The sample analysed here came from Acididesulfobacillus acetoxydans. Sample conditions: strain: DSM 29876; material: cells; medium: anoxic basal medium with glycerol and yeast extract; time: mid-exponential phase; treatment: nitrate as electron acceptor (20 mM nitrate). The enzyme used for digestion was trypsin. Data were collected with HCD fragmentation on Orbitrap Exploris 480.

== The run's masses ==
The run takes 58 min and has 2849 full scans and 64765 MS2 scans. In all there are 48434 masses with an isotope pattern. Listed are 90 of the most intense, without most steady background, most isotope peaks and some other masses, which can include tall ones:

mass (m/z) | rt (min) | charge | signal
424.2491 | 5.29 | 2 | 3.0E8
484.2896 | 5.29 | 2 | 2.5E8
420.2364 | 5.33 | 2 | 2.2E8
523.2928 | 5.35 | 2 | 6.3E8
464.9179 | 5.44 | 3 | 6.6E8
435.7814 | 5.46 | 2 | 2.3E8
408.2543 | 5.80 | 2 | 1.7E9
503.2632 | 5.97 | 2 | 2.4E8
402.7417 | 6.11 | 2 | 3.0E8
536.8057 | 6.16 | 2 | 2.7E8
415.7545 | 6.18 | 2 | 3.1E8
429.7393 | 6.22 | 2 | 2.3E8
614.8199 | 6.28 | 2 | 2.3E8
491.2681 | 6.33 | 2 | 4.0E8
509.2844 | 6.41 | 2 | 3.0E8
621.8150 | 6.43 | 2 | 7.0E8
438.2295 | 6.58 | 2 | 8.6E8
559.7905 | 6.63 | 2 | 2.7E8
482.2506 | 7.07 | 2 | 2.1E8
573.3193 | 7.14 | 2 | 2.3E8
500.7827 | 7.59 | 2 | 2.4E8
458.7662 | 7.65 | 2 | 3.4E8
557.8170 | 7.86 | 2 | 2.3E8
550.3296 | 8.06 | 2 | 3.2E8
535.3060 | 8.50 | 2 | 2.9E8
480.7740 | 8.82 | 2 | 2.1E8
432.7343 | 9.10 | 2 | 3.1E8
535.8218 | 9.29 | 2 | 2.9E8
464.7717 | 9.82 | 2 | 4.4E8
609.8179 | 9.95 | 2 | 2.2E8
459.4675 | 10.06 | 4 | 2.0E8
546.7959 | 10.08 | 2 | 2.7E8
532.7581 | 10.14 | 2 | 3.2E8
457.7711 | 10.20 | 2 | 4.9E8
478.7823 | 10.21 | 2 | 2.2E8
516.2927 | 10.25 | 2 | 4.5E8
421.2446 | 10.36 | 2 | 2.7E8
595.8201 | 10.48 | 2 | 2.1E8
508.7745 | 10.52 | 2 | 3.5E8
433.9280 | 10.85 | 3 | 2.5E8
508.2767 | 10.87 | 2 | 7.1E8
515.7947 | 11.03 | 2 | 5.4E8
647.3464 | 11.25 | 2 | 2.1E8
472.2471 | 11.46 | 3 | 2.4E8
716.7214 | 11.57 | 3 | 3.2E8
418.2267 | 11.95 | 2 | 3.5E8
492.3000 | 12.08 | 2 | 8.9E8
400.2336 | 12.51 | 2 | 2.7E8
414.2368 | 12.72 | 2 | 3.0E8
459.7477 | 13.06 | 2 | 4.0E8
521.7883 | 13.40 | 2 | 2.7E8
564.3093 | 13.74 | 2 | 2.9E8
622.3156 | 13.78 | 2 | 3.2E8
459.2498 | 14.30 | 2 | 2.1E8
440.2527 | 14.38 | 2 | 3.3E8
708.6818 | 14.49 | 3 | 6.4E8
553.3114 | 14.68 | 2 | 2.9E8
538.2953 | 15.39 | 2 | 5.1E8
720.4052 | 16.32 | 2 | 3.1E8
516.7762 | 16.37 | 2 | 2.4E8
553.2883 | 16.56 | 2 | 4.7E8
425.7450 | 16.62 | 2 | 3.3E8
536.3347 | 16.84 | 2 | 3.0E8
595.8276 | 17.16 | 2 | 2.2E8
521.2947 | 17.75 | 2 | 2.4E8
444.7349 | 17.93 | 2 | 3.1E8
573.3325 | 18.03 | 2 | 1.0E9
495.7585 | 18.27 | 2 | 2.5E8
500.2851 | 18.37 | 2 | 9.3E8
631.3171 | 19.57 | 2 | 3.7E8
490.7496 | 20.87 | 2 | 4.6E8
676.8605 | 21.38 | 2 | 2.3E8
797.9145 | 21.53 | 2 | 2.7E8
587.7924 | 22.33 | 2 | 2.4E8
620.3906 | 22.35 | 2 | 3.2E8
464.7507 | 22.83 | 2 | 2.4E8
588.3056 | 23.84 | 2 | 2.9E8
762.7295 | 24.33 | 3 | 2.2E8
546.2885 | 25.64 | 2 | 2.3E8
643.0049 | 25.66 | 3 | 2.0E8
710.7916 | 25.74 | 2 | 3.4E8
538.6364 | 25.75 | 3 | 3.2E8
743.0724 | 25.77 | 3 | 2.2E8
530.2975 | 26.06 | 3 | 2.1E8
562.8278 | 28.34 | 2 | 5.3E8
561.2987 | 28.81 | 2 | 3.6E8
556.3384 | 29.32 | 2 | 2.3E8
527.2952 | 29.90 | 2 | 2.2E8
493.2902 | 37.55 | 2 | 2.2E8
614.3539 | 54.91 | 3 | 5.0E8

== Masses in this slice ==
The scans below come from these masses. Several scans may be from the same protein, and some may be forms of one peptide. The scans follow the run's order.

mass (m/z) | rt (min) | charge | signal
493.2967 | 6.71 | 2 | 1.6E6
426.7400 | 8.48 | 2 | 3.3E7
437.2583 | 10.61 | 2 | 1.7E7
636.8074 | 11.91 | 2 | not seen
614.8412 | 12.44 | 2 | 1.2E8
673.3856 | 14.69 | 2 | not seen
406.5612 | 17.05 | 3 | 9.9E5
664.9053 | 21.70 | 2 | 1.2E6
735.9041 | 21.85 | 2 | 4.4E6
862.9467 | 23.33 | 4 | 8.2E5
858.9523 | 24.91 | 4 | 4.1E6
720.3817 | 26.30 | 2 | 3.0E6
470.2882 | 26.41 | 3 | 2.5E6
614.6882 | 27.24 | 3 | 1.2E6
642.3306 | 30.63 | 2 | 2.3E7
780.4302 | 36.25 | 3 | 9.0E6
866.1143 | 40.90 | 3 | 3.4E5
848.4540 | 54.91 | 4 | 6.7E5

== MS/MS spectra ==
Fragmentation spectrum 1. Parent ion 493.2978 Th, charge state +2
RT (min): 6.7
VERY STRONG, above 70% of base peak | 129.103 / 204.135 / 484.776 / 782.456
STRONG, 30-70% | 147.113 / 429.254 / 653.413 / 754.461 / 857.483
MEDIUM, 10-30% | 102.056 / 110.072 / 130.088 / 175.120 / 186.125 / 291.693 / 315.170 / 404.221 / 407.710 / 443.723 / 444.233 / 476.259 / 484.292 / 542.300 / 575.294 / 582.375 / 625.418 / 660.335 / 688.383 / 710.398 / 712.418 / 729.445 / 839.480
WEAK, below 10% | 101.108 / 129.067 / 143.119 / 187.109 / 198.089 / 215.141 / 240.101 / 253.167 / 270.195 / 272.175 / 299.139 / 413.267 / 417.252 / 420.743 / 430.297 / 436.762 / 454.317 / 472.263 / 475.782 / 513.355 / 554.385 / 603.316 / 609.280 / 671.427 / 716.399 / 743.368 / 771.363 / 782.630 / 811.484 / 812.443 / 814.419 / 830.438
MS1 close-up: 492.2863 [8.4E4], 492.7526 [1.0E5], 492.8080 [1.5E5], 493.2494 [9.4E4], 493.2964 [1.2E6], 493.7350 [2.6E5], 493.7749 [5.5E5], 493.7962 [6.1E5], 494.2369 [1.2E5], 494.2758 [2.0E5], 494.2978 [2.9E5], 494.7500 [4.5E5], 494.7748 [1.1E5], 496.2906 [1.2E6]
Annotated peaks: 147.113 -> y1 +K | 204.135 -> y2 +G | 404.221 -> y4 +AE | 716.399 -> y7 +ALQ | 270.195 -> b2 +IR | 454.317 -> b4 +AL | 582.375 -> b5 +Q | 291.693 -> b5++ | 653.413 -> b6 +A | 782.456 -> b7 +E | 839.480 -> b8 +G | 129.103 -> y1-H2O | 130.088 -> y1-NH3 | 186.125 -> y2-H2O | 187.109 -> y2-NH3 | 315.170 -> y3-H2O | 253.167 -> b2-NH3 | 554.385 -> a5 | 625.418 -> a6 | 754.461 -> a7 | 811.484 -> a8 | 484.292 -> parent-H2O++ | 101.108 -> imm K | 102.056 -> imm E
Top hit: IRALQAEGK
Certainty: near certain, 99%
Close rivals: none found

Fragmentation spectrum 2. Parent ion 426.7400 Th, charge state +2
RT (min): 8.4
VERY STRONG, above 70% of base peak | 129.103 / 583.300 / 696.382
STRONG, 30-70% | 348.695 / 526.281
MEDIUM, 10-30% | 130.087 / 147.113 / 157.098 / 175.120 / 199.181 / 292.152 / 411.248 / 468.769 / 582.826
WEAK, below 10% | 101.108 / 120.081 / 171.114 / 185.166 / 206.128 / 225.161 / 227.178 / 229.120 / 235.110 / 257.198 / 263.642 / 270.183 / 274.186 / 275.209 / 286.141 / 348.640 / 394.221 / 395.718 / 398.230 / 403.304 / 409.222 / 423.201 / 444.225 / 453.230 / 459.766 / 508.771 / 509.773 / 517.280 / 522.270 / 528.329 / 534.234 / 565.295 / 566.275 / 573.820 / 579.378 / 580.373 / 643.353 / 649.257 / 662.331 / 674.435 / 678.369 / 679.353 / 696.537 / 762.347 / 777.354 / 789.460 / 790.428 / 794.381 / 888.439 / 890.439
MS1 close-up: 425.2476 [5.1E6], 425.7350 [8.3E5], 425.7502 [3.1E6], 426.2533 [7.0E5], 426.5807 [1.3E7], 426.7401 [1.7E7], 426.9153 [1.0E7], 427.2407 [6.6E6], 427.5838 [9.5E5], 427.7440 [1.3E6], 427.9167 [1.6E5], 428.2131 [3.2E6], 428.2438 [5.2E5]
Annotated peaks: 175.120 -> y1 +R | 274.186 -> y2 +V | 411.248 -> y3 +H | 526.281 -> y4 +D | 263.642 -> y4++ | 583.300 -> y5 +G | 292.152 -> y5++ | 696.382 -> y6 +L | 348.695 -> y6++ | 398.230 -> y7++ +V | 157.098 -> b2 +GV | 270.183 -> b3 +L | 678.369 -> b7 | 394.221 -> y3-NH3 | 565.295 -> y5-H2O | 566.275 -> y5-NH3 | 679.353 -> y6-NH3 | 129.103 -> a2 | 171.114 -> internal LG | 286.141 -> internal LGD | 423.201 -> internal LGDH
Top hit: GVLGDHVR
Certainty: near certain, 99%
Close rivals: none found

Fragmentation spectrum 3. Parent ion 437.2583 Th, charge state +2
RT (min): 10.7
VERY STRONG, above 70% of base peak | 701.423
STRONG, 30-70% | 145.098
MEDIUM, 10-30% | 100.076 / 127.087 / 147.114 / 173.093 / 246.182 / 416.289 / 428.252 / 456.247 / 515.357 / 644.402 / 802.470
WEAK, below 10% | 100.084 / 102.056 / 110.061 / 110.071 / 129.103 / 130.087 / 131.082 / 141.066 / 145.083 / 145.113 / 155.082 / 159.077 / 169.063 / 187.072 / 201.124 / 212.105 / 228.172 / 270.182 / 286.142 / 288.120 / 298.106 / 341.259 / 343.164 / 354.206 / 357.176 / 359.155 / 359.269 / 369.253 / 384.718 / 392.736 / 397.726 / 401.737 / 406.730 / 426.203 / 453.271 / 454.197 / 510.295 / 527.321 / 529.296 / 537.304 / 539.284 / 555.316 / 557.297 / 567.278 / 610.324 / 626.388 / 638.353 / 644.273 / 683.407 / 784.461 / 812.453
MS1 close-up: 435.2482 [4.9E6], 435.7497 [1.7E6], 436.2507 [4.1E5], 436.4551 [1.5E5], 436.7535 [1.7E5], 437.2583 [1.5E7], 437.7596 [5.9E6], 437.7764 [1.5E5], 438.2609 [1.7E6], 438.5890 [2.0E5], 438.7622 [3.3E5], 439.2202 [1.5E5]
Annotated peaks: 147.114 -> y1 +K | 246.182 -> y2 +V | 359.269 -> y3 +L | 416.289 -> y4 +G | 515.357 -> y5 +V | 644.402 -> y6 +E | 701.423 -> y7 +G | 802.470 -> y8 +T | 401.737 -> y8++ | 173.093 -> b2 +AT | 359.155 -> b4 +GE | 129.103 -> y1-H2O | 130.087 -> y1-NH3 | 228.172 -> y2-H2O | 341.259 -> y3-H2O | 626.388 -> y6-H2O | 683.407 -> y7-H2O | 784.461 -> y8-H2O | 392.736 -> y8-H2O++ | 155.082 -> b2-H2O | 212.105 -> b3-H2O | 610.324 -> b7-H2O | 145.098 -> a2 | 428.252 -> parent-H2O++ | 131.082 -> internal TG-CO | 141.066 -> internal TG-H2O | 159.077 -> internal TG | 169.063 -> internal GE-H2O | 187.072 -> internal GE | 270.182 -> internal VGL | 286.142 -> internal GEV | 288.120 -> internal TGE | 343.164 -> internal GEVG | 369.253 -> internal VGLV | 102.056 -> imm E
Top hit: ATGEVGLVK
Certainty: near certain, 99%
Close rivals: none found

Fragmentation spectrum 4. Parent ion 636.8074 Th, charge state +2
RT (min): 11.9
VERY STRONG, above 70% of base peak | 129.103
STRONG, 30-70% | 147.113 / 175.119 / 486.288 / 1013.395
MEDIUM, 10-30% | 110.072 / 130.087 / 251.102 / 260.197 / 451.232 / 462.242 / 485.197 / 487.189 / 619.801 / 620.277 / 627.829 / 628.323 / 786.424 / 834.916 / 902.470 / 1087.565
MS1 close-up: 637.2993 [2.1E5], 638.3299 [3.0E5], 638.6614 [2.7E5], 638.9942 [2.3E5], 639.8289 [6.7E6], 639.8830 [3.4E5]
Annotated peaks: 147.113 -> y1 +K | 260.197 -> y2 +L | 486.288 -> y4 +PE | 786.424 -> y6 +HY | 462.242 -> y7++ +H | 487.189 -> b4 | 1013.395 -> b8 | 129.103 -> y1-H2O | 130.087 -> y1-NH3 | 251.102 -> a2 | 110.072 -> imm H
Top hit: DYAHHYPELK
Certainty: near certain, 99%
Close rivals: none found

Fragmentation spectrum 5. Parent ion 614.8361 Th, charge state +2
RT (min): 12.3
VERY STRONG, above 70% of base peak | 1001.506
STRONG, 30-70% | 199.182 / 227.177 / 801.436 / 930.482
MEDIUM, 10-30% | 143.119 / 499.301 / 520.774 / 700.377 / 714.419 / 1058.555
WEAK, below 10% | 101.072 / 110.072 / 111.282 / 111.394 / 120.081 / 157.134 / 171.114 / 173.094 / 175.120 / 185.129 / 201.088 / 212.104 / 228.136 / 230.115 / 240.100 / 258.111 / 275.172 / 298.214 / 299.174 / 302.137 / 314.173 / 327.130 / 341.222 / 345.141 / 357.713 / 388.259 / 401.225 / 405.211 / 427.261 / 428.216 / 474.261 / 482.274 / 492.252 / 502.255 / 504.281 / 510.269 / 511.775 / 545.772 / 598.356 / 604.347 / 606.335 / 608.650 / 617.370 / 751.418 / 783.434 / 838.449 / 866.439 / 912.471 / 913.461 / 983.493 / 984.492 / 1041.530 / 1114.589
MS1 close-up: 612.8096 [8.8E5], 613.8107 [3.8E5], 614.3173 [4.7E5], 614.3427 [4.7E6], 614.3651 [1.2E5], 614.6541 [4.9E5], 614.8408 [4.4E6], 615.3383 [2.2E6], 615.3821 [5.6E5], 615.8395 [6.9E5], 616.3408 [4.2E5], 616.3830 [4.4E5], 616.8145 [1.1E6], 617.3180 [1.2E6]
Annotated peaks: 175.120 -> y1 +R | 405.211 -> y3 +TE | 504.281 -> y4 +V | 617.370 -> y5 +I | 714.419 -> y6 +P | 357.713 -> y6++ | 401.225 -> y7++ +S | 1058.555 -> y9 +QE | 171.114 -> b2 +AV | 299.174 -> b3 +Q | 428.216 -> b4 +E | 783.434 -> y7-H2O | 913.461 -> y8-NH3 | 1041.530 -> y9-NH3 | 520.774 -> y9-H2O++ | 143.119 -> a2 | 327.130 -> internal QES-H2O | 345.141 -> internal QES | 101.072 -> imm Q
Top hit: AVQESPIVTER
Certainty: near certain, 99%
Close rivals: none found
Probable co-eluting peptide: IIAETSNPNLR/2 at m/z 614.34, with 227.177 -> b2 | 298.214 -> b3 | 427.261 -> b4 | 499.301 -> y4 | 700.377 -> y6 | 1001.506 -> y9 | 1114.589 -> y10

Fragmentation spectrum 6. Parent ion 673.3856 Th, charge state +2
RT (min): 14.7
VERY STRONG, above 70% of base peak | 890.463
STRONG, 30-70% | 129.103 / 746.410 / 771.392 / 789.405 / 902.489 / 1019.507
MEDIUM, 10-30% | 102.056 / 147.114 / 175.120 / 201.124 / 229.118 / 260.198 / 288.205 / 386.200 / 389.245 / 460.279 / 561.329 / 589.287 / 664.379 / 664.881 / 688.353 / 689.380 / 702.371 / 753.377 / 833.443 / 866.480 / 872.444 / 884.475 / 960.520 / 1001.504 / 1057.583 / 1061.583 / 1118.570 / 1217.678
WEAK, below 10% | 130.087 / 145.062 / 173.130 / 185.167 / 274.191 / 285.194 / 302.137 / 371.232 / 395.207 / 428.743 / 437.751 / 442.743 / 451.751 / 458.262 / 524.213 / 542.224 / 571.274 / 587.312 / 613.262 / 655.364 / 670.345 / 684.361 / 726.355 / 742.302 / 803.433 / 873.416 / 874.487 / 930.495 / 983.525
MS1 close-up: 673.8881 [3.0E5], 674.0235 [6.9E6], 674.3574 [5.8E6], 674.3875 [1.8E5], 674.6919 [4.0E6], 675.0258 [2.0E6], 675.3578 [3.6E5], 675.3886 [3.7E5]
Annotated peaks: 175.120 -> y1 +R | 288.205 -> y2 +L | 689.380 -> y5 +YHT | 1061.583 -> y9 | 1217.678 -> y11 +GV | 285.194 -> b3 +KGV | 803.433 -> b8-NH3 | 664.379 -> parent-H2O++ | 664.881 -> parent-NH3++
Top hit: KGVTGTIYHTLR
Certainty: very likely, 90%
Close rivals: none found
Probable co-eluting peptide: VTKEETTIVEGSGQTAEIK/3 at m/z 674.02, with 147.114 -> y1 | 201.124 -> b2 | 260.198 -> y2 | 389.245 -> y3 | 458.262 -> b4 | 460.279 -> y4 | 561.329 -> y5 | 587.312 -> b5 | 688.353 -> b6 | 746.410 -> y7 | 789.405 -> b7 | 833.443 -> y8 | 890.463 -> y9 | 902.489 -> b8 | 1019.507 -> y10 | 1118.570 -> y11

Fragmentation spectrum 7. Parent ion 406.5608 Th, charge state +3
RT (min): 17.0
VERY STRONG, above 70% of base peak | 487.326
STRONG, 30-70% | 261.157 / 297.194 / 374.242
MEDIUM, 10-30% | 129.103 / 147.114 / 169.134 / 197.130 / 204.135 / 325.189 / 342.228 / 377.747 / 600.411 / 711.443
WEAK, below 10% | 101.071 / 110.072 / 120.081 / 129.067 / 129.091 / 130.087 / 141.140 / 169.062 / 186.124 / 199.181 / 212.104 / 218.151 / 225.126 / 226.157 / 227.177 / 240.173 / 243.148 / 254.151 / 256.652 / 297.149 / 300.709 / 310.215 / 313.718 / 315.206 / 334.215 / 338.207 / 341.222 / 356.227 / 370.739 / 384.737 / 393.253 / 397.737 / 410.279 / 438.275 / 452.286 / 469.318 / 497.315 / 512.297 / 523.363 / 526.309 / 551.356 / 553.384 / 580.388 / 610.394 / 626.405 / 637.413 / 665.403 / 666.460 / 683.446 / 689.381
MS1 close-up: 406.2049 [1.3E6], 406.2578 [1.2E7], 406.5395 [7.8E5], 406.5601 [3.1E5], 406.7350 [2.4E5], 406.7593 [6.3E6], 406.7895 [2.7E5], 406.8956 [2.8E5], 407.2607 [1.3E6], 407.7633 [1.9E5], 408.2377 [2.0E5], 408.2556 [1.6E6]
Annotated peaks: 526.309 -> y4 | 689.381 -> y5 +Y | 186.124 -> y3-H2O++ | 129.103 -> a2 | 110.072 -> imm H
Top hit: GVTGTIYHTLR
Certainty: toss-up, 60%
Close rivals: none found

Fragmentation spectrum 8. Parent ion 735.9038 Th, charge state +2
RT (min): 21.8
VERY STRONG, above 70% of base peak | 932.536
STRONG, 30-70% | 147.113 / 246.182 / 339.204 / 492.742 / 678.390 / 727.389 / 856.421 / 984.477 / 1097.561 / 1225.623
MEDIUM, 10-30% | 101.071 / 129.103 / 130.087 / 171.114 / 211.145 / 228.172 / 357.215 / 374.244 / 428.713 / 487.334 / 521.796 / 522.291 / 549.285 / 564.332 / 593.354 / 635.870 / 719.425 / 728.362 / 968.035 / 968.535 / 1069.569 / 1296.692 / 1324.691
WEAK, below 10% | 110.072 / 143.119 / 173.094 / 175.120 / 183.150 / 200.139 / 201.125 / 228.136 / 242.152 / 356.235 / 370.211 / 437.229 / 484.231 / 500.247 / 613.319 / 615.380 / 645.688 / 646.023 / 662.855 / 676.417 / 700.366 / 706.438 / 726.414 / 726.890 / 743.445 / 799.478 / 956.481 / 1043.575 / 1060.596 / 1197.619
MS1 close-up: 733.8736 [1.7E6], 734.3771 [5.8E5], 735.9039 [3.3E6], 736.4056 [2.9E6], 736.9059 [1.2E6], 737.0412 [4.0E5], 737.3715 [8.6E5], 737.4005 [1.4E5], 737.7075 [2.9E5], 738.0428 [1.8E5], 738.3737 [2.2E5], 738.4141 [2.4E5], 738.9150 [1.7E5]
Annotated peaks: 147.113 -> y1 +K | 246.182 -> y2 +V | 374.244 -> y3 +Q | 615.380 -> y5 +QL | 743.445 -> y6 +Q | 564.332 -> y9++ +REV | 678.390 -> y11++ +LD | 500.247 -> b4 | 728.362 -> b6 +EV | 856.421 -> b7 +Q | 428.713 -> b7++ | 984.477 -> b8 +Q | 492.742 -> b8++ | 1097.561 -> b9 +L | 549.285 -> b9++ | 1225.623 -> b10 +Q | 613.319 -> b10++ | 1324.691 -> b11 +V | 662.855 -> b11++ | 129.103 -> y1-H2O | 130.087 -> y1-NH3 | 228.172 -> y2-H2O | 357.215 -> y3-NH3 | 726.414 -> y6-NH3 | 484.231 -> b8-NH3++ | 201.125 -> a2 | 700.366 -> a6 | 956.481 -> a8 | 1069.569 -> a9 | 1296.692 -> a11 | 726.890 -> parent-H2O++ | 727.389 -> parent-NH3++ | 200.139 -> internal VQ-CO | 228.136 -> internal VQ | 242.152 -> internal QL | 370.211 -> internal QQL | 101.071 -> imm Q
Top hit: DLDREVQQLQVK
Certainty: near certain, 99%
Close rivals: none found

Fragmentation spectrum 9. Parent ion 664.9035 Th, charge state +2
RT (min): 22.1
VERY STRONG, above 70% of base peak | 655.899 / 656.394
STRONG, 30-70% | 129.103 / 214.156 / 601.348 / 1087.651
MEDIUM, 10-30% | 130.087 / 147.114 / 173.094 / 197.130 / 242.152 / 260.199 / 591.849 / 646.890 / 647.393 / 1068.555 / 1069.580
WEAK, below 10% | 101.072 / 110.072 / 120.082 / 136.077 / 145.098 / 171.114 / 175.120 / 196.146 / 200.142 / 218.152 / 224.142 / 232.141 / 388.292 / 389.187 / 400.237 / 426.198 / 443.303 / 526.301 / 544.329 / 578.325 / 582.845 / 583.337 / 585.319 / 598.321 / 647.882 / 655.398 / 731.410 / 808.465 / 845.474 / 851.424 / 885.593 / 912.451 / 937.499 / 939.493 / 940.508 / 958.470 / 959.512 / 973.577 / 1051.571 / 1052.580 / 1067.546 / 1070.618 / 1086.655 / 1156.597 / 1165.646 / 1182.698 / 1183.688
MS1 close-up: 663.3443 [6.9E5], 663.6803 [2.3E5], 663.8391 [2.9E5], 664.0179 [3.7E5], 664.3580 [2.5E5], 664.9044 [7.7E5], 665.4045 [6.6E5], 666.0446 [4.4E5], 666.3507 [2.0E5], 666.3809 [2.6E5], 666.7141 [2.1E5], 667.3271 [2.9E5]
Annotated peaks: 147.114 -> y1 +K | 260.199 -> y2 +L | 388.292 -> y3 +K | 885.593 -> y7 | 443.303 -> y7++ | 1087.651 -> y9 +SD | 544.329 -> y9++ | 242.152 -> b2 +QI | 1182.698 -> b10 | 591.849 -> b10++ | 129.103 -> y1-H2O | 130.087 -> y1-NH3 | 1070.618 -> y9-NH3 | 224.142 -> b2-H2O | 426.198 -> b4-H2O | 808.465 -> b7-H2O | 1052.580 -> b9-NH3 | 526.301 -> b9-H2O++ | 1165.646 -> b10-NH3 | 582.845 -> b10-H2O++ | 583.337 -> b10-NH3++ | 101.072 -> a1 | 214.156 -> a2 | 655.899 -> parent-H2O++ | 656.394 -> parent-NH3++
Top hit: QISDLLRDKLK
Certainty: near certain, 99%
Close rivals: none found

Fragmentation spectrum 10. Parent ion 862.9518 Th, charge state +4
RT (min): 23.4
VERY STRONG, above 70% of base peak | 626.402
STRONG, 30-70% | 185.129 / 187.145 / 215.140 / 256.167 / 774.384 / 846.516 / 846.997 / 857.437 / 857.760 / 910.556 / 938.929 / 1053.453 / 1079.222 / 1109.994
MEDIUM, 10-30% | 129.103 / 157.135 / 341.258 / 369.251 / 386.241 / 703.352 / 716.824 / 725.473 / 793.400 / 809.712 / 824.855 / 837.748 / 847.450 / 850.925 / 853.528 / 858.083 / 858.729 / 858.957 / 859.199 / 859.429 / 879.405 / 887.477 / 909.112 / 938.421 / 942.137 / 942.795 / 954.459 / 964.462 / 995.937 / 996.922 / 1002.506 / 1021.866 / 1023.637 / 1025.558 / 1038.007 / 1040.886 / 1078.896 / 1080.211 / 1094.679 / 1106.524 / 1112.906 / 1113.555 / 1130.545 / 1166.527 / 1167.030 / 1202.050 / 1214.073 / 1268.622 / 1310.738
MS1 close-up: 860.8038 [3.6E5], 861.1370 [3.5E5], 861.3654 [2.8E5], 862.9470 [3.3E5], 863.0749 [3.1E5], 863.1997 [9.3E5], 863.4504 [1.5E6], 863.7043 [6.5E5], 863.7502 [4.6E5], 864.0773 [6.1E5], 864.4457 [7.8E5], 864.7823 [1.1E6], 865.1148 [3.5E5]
Annotated peaks: 626.402 -> y5 | 725.473 -> y6 +V | 853.528 -> y7 +Q | 910.556 -> y8 +G | 1023.637 -> y9 +L | 1094.679 -> y10 +A | 1310.738 -> y12 +SE | 1078.896 -> y33+++ | 215.140 -> b2 +IT | 879.405 -> b19++ | 1113.555 -> b24++ | 187.145 -> a2 | 1079.222 -> y33+++ M+1
Top hit: ITDGGGGGRPDM[Oxidation]AQAGGKDPGKVSEALGQVPQIIR
Certainty: very likely, 90%
Close rivals: none found

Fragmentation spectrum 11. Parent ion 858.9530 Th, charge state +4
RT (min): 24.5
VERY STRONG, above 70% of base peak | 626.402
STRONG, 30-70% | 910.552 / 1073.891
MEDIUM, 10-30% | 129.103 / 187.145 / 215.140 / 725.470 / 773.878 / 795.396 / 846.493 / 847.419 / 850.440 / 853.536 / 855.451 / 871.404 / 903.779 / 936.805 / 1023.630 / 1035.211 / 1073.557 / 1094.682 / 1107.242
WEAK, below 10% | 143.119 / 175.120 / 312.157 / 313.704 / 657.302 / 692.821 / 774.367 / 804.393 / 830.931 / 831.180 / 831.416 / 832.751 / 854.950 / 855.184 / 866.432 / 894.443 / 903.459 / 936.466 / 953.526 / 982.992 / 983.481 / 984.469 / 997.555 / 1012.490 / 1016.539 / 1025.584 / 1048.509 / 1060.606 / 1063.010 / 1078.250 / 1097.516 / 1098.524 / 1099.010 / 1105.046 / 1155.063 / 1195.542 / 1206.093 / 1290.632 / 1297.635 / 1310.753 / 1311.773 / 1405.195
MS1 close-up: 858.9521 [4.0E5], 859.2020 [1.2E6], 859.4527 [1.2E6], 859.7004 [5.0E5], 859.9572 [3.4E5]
Against scan 10, the neutral mass is about 16.00 Da lighter. The peaks in common include scan 10's b2, y5, y6, y7, y8, y9, y10 and y12. Moved by the same mass, divided by the ion's charge: that scan's b19++ to 871.404, y33+++ to 1073.557.
Annotated peaks: 175.120 -> y1 +R | 626.402 -> y5 | 313.704 -> y5++ | 725.470 -> y6 +V | 853.536 -> y7 +Q | 910.552 -> y8 +G | 1023.630 -> y9 +L | 1094.682 -> y10 +A | 1310.753 -> y12 +SE | 846.493 -> y16++ | 1060.606 -> y21++ | 1035.211 -> y32+++ | 1073.557 -> y33+++ +D | 1107.242 -> y34+++ +T | 215.140 -> b2 +IT | 657.302 -> b14++ | 692.821 -> b15++ +A | 871.404 -> b19++ | 1012.490 -> b22++ +PGK | 1290.632 -> b28++ | 936.466 -> b30+++ +QV | 312.157 -> b3-H2O | 187.145 -> a2 | 936.805 -> b30+++ M+1 | 1073.891 -> y33+++ M+1
Top hit: ITDGGGGGRPDMAQAGGKDPGKVSEALGQVPQIIR
Certainty: very likely, 90%
Close rivals: none found

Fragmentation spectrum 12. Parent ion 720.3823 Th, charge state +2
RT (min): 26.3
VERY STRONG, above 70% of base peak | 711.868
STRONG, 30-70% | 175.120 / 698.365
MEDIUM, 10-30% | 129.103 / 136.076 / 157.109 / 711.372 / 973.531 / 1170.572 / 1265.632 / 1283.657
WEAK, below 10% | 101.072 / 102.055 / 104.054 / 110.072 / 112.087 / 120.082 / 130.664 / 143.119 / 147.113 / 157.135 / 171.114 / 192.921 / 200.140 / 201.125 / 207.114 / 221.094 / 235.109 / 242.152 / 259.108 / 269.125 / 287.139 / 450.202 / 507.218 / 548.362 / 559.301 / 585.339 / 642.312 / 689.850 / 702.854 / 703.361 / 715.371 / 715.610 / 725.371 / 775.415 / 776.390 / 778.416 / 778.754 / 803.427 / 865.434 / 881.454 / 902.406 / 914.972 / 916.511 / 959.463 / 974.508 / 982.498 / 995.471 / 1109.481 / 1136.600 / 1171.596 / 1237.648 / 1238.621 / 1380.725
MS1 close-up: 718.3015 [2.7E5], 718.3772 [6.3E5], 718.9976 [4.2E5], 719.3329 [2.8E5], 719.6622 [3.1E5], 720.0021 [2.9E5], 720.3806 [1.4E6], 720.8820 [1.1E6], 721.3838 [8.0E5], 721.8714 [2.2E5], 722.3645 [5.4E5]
Annotated peaks: 175.120 -> y1 +R | 881.454 -> y7 | 982.498 -> y8 +T | 1170.572 -> y10 +GM | 1283.657 -> y11 +L | 559.301 -> b5 | 803.427 -> b7 +PF | 916.511 -> b8 +L | 973.531 -> b9 +G | 1136.600 -> b10 +Y | 1265.632 -> b11 +E | 157.109 -> y1-H2O | 287.139 -> y2-NH3 | 450.202 -> y3-NH3 | 507.218 -> y4-NH3 | 1237.648 -> a11 | 711.372 -> parent-H2O++ | 711.868 -> parent-NH3++ | 143.119 -> internal LG-CO | 171.114 -> internal LG | 221.094 -> internal GY | 102.055 -> imm E | 104.054 -> imm M | 112.087 -> imm R-NH3 | 120.082 -> imm F | 136.076 -> imm Y
Top hit: RLGMTPFLGYER
Certainty: near certain, 99%
Close rivals: none found

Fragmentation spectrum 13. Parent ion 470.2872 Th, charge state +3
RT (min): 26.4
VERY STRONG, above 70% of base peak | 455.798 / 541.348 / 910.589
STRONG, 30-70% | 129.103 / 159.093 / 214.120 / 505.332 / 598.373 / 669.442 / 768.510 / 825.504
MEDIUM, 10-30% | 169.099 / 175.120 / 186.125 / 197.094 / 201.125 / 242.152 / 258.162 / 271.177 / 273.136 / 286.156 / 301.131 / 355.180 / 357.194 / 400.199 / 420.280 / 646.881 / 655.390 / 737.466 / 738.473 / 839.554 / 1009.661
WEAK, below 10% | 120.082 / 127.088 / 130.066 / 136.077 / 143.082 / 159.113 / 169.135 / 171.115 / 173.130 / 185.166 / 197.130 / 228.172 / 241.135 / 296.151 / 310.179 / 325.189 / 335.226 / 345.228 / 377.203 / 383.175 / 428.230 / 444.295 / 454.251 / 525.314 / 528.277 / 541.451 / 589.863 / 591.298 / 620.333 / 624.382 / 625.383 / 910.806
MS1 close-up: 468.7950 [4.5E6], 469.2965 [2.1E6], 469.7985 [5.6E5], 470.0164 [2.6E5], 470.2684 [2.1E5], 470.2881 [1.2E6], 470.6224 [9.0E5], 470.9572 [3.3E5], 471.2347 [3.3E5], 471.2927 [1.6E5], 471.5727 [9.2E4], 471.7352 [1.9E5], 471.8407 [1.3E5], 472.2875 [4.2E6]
Annotated peaks: 175.120 -> y1 +R | 345.228 -> y3 +GL | 444.295 -> y4 +V | 541.348 -> y5 +P | 271.177 -> y5++ | 669.442 -> y6 +K | 335.226 -> y6++ | 768.510 -> y7 +V | 839.554 -> y8 +A | 420.280 -> y8++ | 910.589 -> y9 +A | 455.798 -> y9++ | 1009.661 -> y10 +V | 505.332 -> y10++ | 598.373 -> y11++ +W | 655.390 -> y12++ +N | 214.120 -> b2 +VN | 400.199 -> b3 +W | 589.863 -> y11-NH3++ | 646.881 -> y12-NH3++ | 197.094 -> b2-NH3 | 383.175 -> b3-NH3 | 186.125 -> a2 | 143.082 -> internal AA | 169.135 -> internal PV-CO | 171.115 -> internal VA | 197.130 -> internal PV | 228.172 -> internal VK | 242.152 -> internal VAA | 258.162 -> internal WV-CO | 273.136 -> internal NW-CO | 286.156 -> internal WV | 301.131 -> internal NW | 357.194 -> internal WVA | 428.230 -> internal WVAA | 159.093 -> imm W
Top hit: VNWVAAVKPVGLR
Certainty: near certain, 99%
Close rivals: none found

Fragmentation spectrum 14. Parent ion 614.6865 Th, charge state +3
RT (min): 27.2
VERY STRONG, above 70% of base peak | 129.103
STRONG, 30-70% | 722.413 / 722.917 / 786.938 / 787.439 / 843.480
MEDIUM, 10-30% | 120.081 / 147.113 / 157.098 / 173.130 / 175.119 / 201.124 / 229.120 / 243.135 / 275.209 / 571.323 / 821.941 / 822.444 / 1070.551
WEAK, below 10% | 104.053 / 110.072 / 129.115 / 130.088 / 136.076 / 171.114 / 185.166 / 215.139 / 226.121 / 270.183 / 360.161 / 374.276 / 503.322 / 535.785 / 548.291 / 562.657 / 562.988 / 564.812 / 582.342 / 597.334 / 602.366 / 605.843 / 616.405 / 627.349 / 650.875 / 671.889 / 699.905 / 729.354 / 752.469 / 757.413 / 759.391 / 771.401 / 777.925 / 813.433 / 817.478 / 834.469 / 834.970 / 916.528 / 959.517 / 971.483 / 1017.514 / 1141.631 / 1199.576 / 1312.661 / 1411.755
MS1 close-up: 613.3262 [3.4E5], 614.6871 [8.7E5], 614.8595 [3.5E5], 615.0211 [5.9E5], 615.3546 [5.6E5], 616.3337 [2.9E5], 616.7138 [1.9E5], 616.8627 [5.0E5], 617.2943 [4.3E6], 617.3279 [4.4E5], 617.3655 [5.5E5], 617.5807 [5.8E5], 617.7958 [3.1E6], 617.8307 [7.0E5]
Annotated peaks: 147.113 -> y1 +K | 275.209 -> y2 +K | 374.276 -> y3 +V | 503.322 -> y4 +E | 616.405 -> y5 +L | 671.889 -> y12++ | 722.413 -> y13++ +T | 786.938 -> y14++ +E | 843.480 -> y15++ +L | 562.657 -> y15+++ | 157.098 -> b2 +GV | 270.183 -> b3 +L | 130.088 -> y1-NH3 | 777.925 -> y14-H2O++ | 834.469 -> y15-H2O++ | 834.970 -> y15-NH3++ | 129.103 -> a2 | 201.124 -> internal EV-CO | 215.139 -> internal LE-CO | 229.120 -> internal EV | 243.135 -> internal LE | 129.115 -> imm R | 562.988 -> y15+++ M+1 | 722.917 -> y13++ M+1 | 787.439 -> y14++ M+1
Top hit: GVLETARAEAEVLEVKK
Certainty: near certain, 99%
Close rivals: none found

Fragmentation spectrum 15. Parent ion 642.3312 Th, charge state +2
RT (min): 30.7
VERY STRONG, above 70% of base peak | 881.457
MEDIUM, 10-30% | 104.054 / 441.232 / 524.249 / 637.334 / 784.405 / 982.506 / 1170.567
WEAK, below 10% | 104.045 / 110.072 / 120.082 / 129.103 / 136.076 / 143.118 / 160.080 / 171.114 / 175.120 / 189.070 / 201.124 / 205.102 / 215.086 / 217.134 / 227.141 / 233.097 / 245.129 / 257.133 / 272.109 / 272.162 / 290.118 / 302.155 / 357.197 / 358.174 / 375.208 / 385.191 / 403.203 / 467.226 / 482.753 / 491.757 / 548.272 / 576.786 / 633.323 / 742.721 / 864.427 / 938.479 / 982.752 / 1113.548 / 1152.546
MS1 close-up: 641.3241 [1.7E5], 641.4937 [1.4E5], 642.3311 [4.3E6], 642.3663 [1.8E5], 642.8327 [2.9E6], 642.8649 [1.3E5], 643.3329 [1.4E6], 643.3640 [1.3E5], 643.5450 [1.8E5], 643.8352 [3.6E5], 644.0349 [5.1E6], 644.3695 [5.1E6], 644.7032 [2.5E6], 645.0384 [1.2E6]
Compared with scan 12, the neutral mass is about 156.10 Da lighter. The peaks in common include scan 12's y1, y7, y8 and y10. Moved by the same mass: scan 12's b5 to 403.203 (b4 here).
Annotated peaks: 175.120 -> y1 +R | 467.226 -> y3 +YE | 524.249 -> y4 +G | 637.334 -> y5 +L | 784.405 -> y6 +F | 881.457 -> y7 +P | 441.232 -> y7++ | 982.506 -> y8 +T | 491.757 -> y8++ | 1113.548 -> y9 +M | 1170.567 -> y10 +G | 171.114 -> b2 +LG | 302.155 -> b3 +M | 403.203 -> b4 +T | 864.427 -> y7-NH3 | 482.753 -> y8-H2O++ | 548.272 -> y9-H2O++ | 576.786 -> y10-H2O++ | 385.191 -> b4-H2O | 143.118 -> a2 | 375.208 -> a4 | 633.323 -> parent-H2O++ | 189.070 -> internal GM | 205.102 -> internal MT-CO | 215.086 -> internal MT-H2O | 217.134 -> internal PF-CO | 233.097 -> internal MT | 245.129 -> internal PF | 272.109 -> internal GMT-H2O | 290.118 -> internal GMT | 104.054 -> imm M | 120.082 -> imm F | 136.076 -> imm Y
Top hit: LGMTPFLGYER
Certainty: near certain, 99%
Close rivals: none found

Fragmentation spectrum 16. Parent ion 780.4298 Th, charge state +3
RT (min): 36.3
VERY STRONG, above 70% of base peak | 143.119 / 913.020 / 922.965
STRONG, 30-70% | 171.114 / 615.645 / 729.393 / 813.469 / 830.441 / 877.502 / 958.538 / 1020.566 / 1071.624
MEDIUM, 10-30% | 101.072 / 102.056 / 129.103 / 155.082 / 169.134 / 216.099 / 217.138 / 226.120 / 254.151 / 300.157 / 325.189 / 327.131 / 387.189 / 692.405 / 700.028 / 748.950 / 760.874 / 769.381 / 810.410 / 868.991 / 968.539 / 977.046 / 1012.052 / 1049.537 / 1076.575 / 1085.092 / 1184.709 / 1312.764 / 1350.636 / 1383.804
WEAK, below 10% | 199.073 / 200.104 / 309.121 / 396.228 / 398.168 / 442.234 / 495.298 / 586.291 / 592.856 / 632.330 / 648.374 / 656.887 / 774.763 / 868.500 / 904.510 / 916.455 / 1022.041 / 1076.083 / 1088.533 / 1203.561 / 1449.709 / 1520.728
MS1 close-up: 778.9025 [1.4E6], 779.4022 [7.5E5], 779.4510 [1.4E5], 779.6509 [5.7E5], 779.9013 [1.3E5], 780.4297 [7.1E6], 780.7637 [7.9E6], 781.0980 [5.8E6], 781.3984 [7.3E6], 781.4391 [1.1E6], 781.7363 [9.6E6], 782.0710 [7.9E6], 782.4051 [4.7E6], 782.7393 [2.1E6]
Annotated peaks: 729.393 -> y7 | 830.441 -> y8 +T | 958.538 -> y9 +K | 1071.624 -> y10 +L | 1184.709 -> y11 +I | 592.856 -> y11++ | 1312.764 -> y12 +Q | 656.887 -> y12++ | 1383.804 -> y13 +A | 692.405 -> y13++ | 748.950 -> y14++ +L | 813.469 -> y15++ +E | 877.502 -> y16++ +Q | 913.020 -> y17++ +A | 977.046 -> y18++ +Q | 1020.566 -> y19++ +S | 1085.092 -> y20++ +E | 171.114 -> b2 +GL | 300.157 -> b3 +E | 387.189 -> b4 +S | 586.291 -> b6 +QA | 648.374 -> y12-NH3++ | 868.500 -> y16-H2O++ | 868.991 -> y16-NH3++ | 904.510 -> y17-NH3++ | 968.539 -> y18-NH3++ | 1012.052 -> y19-NH3++ | 1076.083 -> y20-H2O++ | 1076.575 -> y20-NH3++ | 143.119 -> a2 | 200.104 -> internal QA | 216.099 -> internal SQ | 442.234 -> internal AQEL | 101.072 -> imm Q | 102.056 -> imm E
Top hit: GLESQAQELAQILKTPASEVAR
Certainty: near certain, 99%
Close rivals: none found
Probable co-eluting peptide: LMPGVPQVAVFDTAFHQTMPR/3 at m/z 781.40, with 769.381 -> y6 | 916.455 -> y7 | 1088.533 -> y9 | 1203.561 -> y10 | 1350.636 -> y11 | 1449.709 -> y12

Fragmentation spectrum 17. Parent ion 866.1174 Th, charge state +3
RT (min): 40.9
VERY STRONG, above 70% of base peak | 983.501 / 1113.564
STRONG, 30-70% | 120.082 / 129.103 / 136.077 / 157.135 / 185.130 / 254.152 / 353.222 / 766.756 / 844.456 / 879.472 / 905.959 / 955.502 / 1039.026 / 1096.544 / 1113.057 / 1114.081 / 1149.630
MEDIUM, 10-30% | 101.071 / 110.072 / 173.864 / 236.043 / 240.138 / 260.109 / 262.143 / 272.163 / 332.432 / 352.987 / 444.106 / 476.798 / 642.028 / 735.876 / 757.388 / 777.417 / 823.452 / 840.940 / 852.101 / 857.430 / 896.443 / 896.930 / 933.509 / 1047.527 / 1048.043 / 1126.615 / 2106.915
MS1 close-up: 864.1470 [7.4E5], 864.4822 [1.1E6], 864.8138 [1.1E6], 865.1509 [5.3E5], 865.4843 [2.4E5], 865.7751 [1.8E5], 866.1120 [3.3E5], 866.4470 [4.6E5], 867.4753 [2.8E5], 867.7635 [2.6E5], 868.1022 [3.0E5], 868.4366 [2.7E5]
Annotated peaks: 262.143 -> y2 +DK | 840.940 -> y14++ | 983.501 -> y17++ +GVE | 1047.527 -> y18++ +Q | 1113.057 -> y19++ +M | 185.130 -> b2 +IA | 272.163 -> b3 +S | 129.103 -> y1-H2O | 1039.026 -> y18-NH3++ | 254.152 -> b3-H2O | 353.222 -> b4-H2O | 157.135 -> a2 | 101.071 -> imm Q | 120.082 -> imm F | 1113.564 -> y19++ M+1
Top hit: IASVMQGVESNFDTDLFRPIIDK via the M+1 peak
Certainty: very likely, 90%
Close rivals: none found

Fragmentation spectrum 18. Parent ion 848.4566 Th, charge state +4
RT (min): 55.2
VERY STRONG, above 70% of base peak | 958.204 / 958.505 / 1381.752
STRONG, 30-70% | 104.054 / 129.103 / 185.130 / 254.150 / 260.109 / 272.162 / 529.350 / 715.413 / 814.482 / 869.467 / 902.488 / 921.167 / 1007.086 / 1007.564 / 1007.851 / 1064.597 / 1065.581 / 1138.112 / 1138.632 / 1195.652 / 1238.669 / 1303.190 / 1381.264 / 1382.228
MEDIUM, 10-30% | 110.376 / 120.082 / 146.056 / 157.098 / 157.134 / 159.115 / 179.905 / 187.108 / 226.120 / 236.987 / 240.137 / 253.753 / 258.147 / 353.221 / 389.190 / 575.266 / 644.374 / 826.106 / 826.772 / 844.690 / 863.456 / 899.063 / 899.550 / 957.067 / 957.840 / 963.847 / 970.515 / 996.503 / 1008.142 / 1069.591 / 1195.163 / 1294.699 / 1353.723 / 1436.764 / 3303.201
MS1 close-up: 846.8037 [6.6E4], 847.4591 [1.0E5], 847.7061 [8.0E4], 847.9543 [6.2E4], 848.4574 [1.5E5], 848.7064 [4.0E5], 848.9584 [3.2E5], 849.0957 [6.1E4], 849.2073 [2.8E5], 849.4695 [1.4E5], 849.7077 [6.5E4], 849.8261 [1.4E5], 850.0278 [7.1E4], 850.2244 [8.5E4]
Annotated peaks: 529.350 -> y5 | 644.374 -> y6 +D | 715.413 -> y7 +A | 814.482 -> y8 +V | 1007.086 -> y18++ | 1064.597 -> y19++ +D | 1138.112 -> y20++ +F | 1195.163 -> y21++ +N | 1238.669 -> y22++ +S | 826.106 -> y22+++ | 1303.190 -> y23++ +E | 921.167 -> y25+++ +GV | 963.847 -> y26+++ +Q | 185.130 -> b2 +IA | 272.162 -> b3 +S | 1294.699 -> y23-NH3++ | 1436.764 -> y26-NH3++ | 254.150 -> b3-H2O | 353.221 -> b4-H2O | 157.134 -> a2 | 129.103 -> internal GV-CO | 157.098 -> internal GV | 159.115 -> internal SV-CO | 187.108 -> internal SV | 240.137 -> internal ASV-H2O | 258.147 -> internal ASV | 260.109 -> internal MQ | 389.190 -> internal ASVM | 104.054 -> imm M | 120.082 -> imm F
Top hit: IASVMQGVESNFDTDLFRPIIDKVADLAGIR
Certainty: very likely, 90%
Close rivals: none found

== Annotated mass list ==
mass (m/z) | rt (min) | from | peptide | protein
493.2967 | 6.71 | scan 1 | IRALQAEGK | alaS
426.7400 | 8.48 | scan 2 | GVLGDHVR | alaS
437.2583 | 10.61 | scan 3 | ATGEVGLVK | alaS
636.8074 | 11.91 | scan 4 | DYAHHYPELK | alaS
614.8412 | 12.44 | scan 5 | AVQESPIVTER | alaS
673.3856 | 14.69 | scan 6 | KGVTGTIYHTLR | alaS
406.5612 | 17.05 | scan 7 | GVTGTIYHTLR (uncertain) | alaS, if the peptide is right
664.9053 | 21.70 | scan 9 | QISDLLRDKLK | alaS
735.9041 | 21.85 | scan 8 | DLDREVQQLQVK | alaS
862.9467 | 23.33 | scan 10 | ITDGGGGGRPDM[Oxidation]AQAGGKDPGKVSEALGQVPQIIR | alaS
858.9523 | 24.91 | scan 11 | ITDGGGGGRPDMAQAGGKDPGKVSEALGQVPQIIR | alaS
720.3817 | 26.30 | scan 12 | RLGMTPFLGYER | alaS
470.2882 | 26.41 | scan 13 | VNWVAAVKPVGLR | alaS
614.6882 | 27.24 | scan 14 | GVLETARAEAEVLEVKK | alaS
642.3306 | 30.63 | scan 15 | LGMTPFLGYER | alaS
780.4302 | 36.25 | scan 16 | GLESQAQELAQILKTPASEVAR | alaS
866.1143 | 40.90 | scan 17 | IASVMQGVESNFDTDLFRPIIDK via the M+1 peak | alaS
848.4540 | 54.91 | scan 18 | IASVMQGVESNFDTDLFRPIIDKVADLAGIR | alaS

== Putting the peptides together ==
- Scans 1, 2, 3, 4, 5, 6, 8, 9, 10, 11, 12, 13, 14, 15, 16, 17 and 18: 16 peptides of Alanine--tRNA ligase (alaS, A0A8S0WYL7). These scans cover residues 229-259, 330-339, 371-379, 437-447, 450-461, 508-535, 575-582, 672-680, 708-729, 740-751, 787-797, 811-823 and 837-871 of its 875 residues. Scan 7 may belong here too.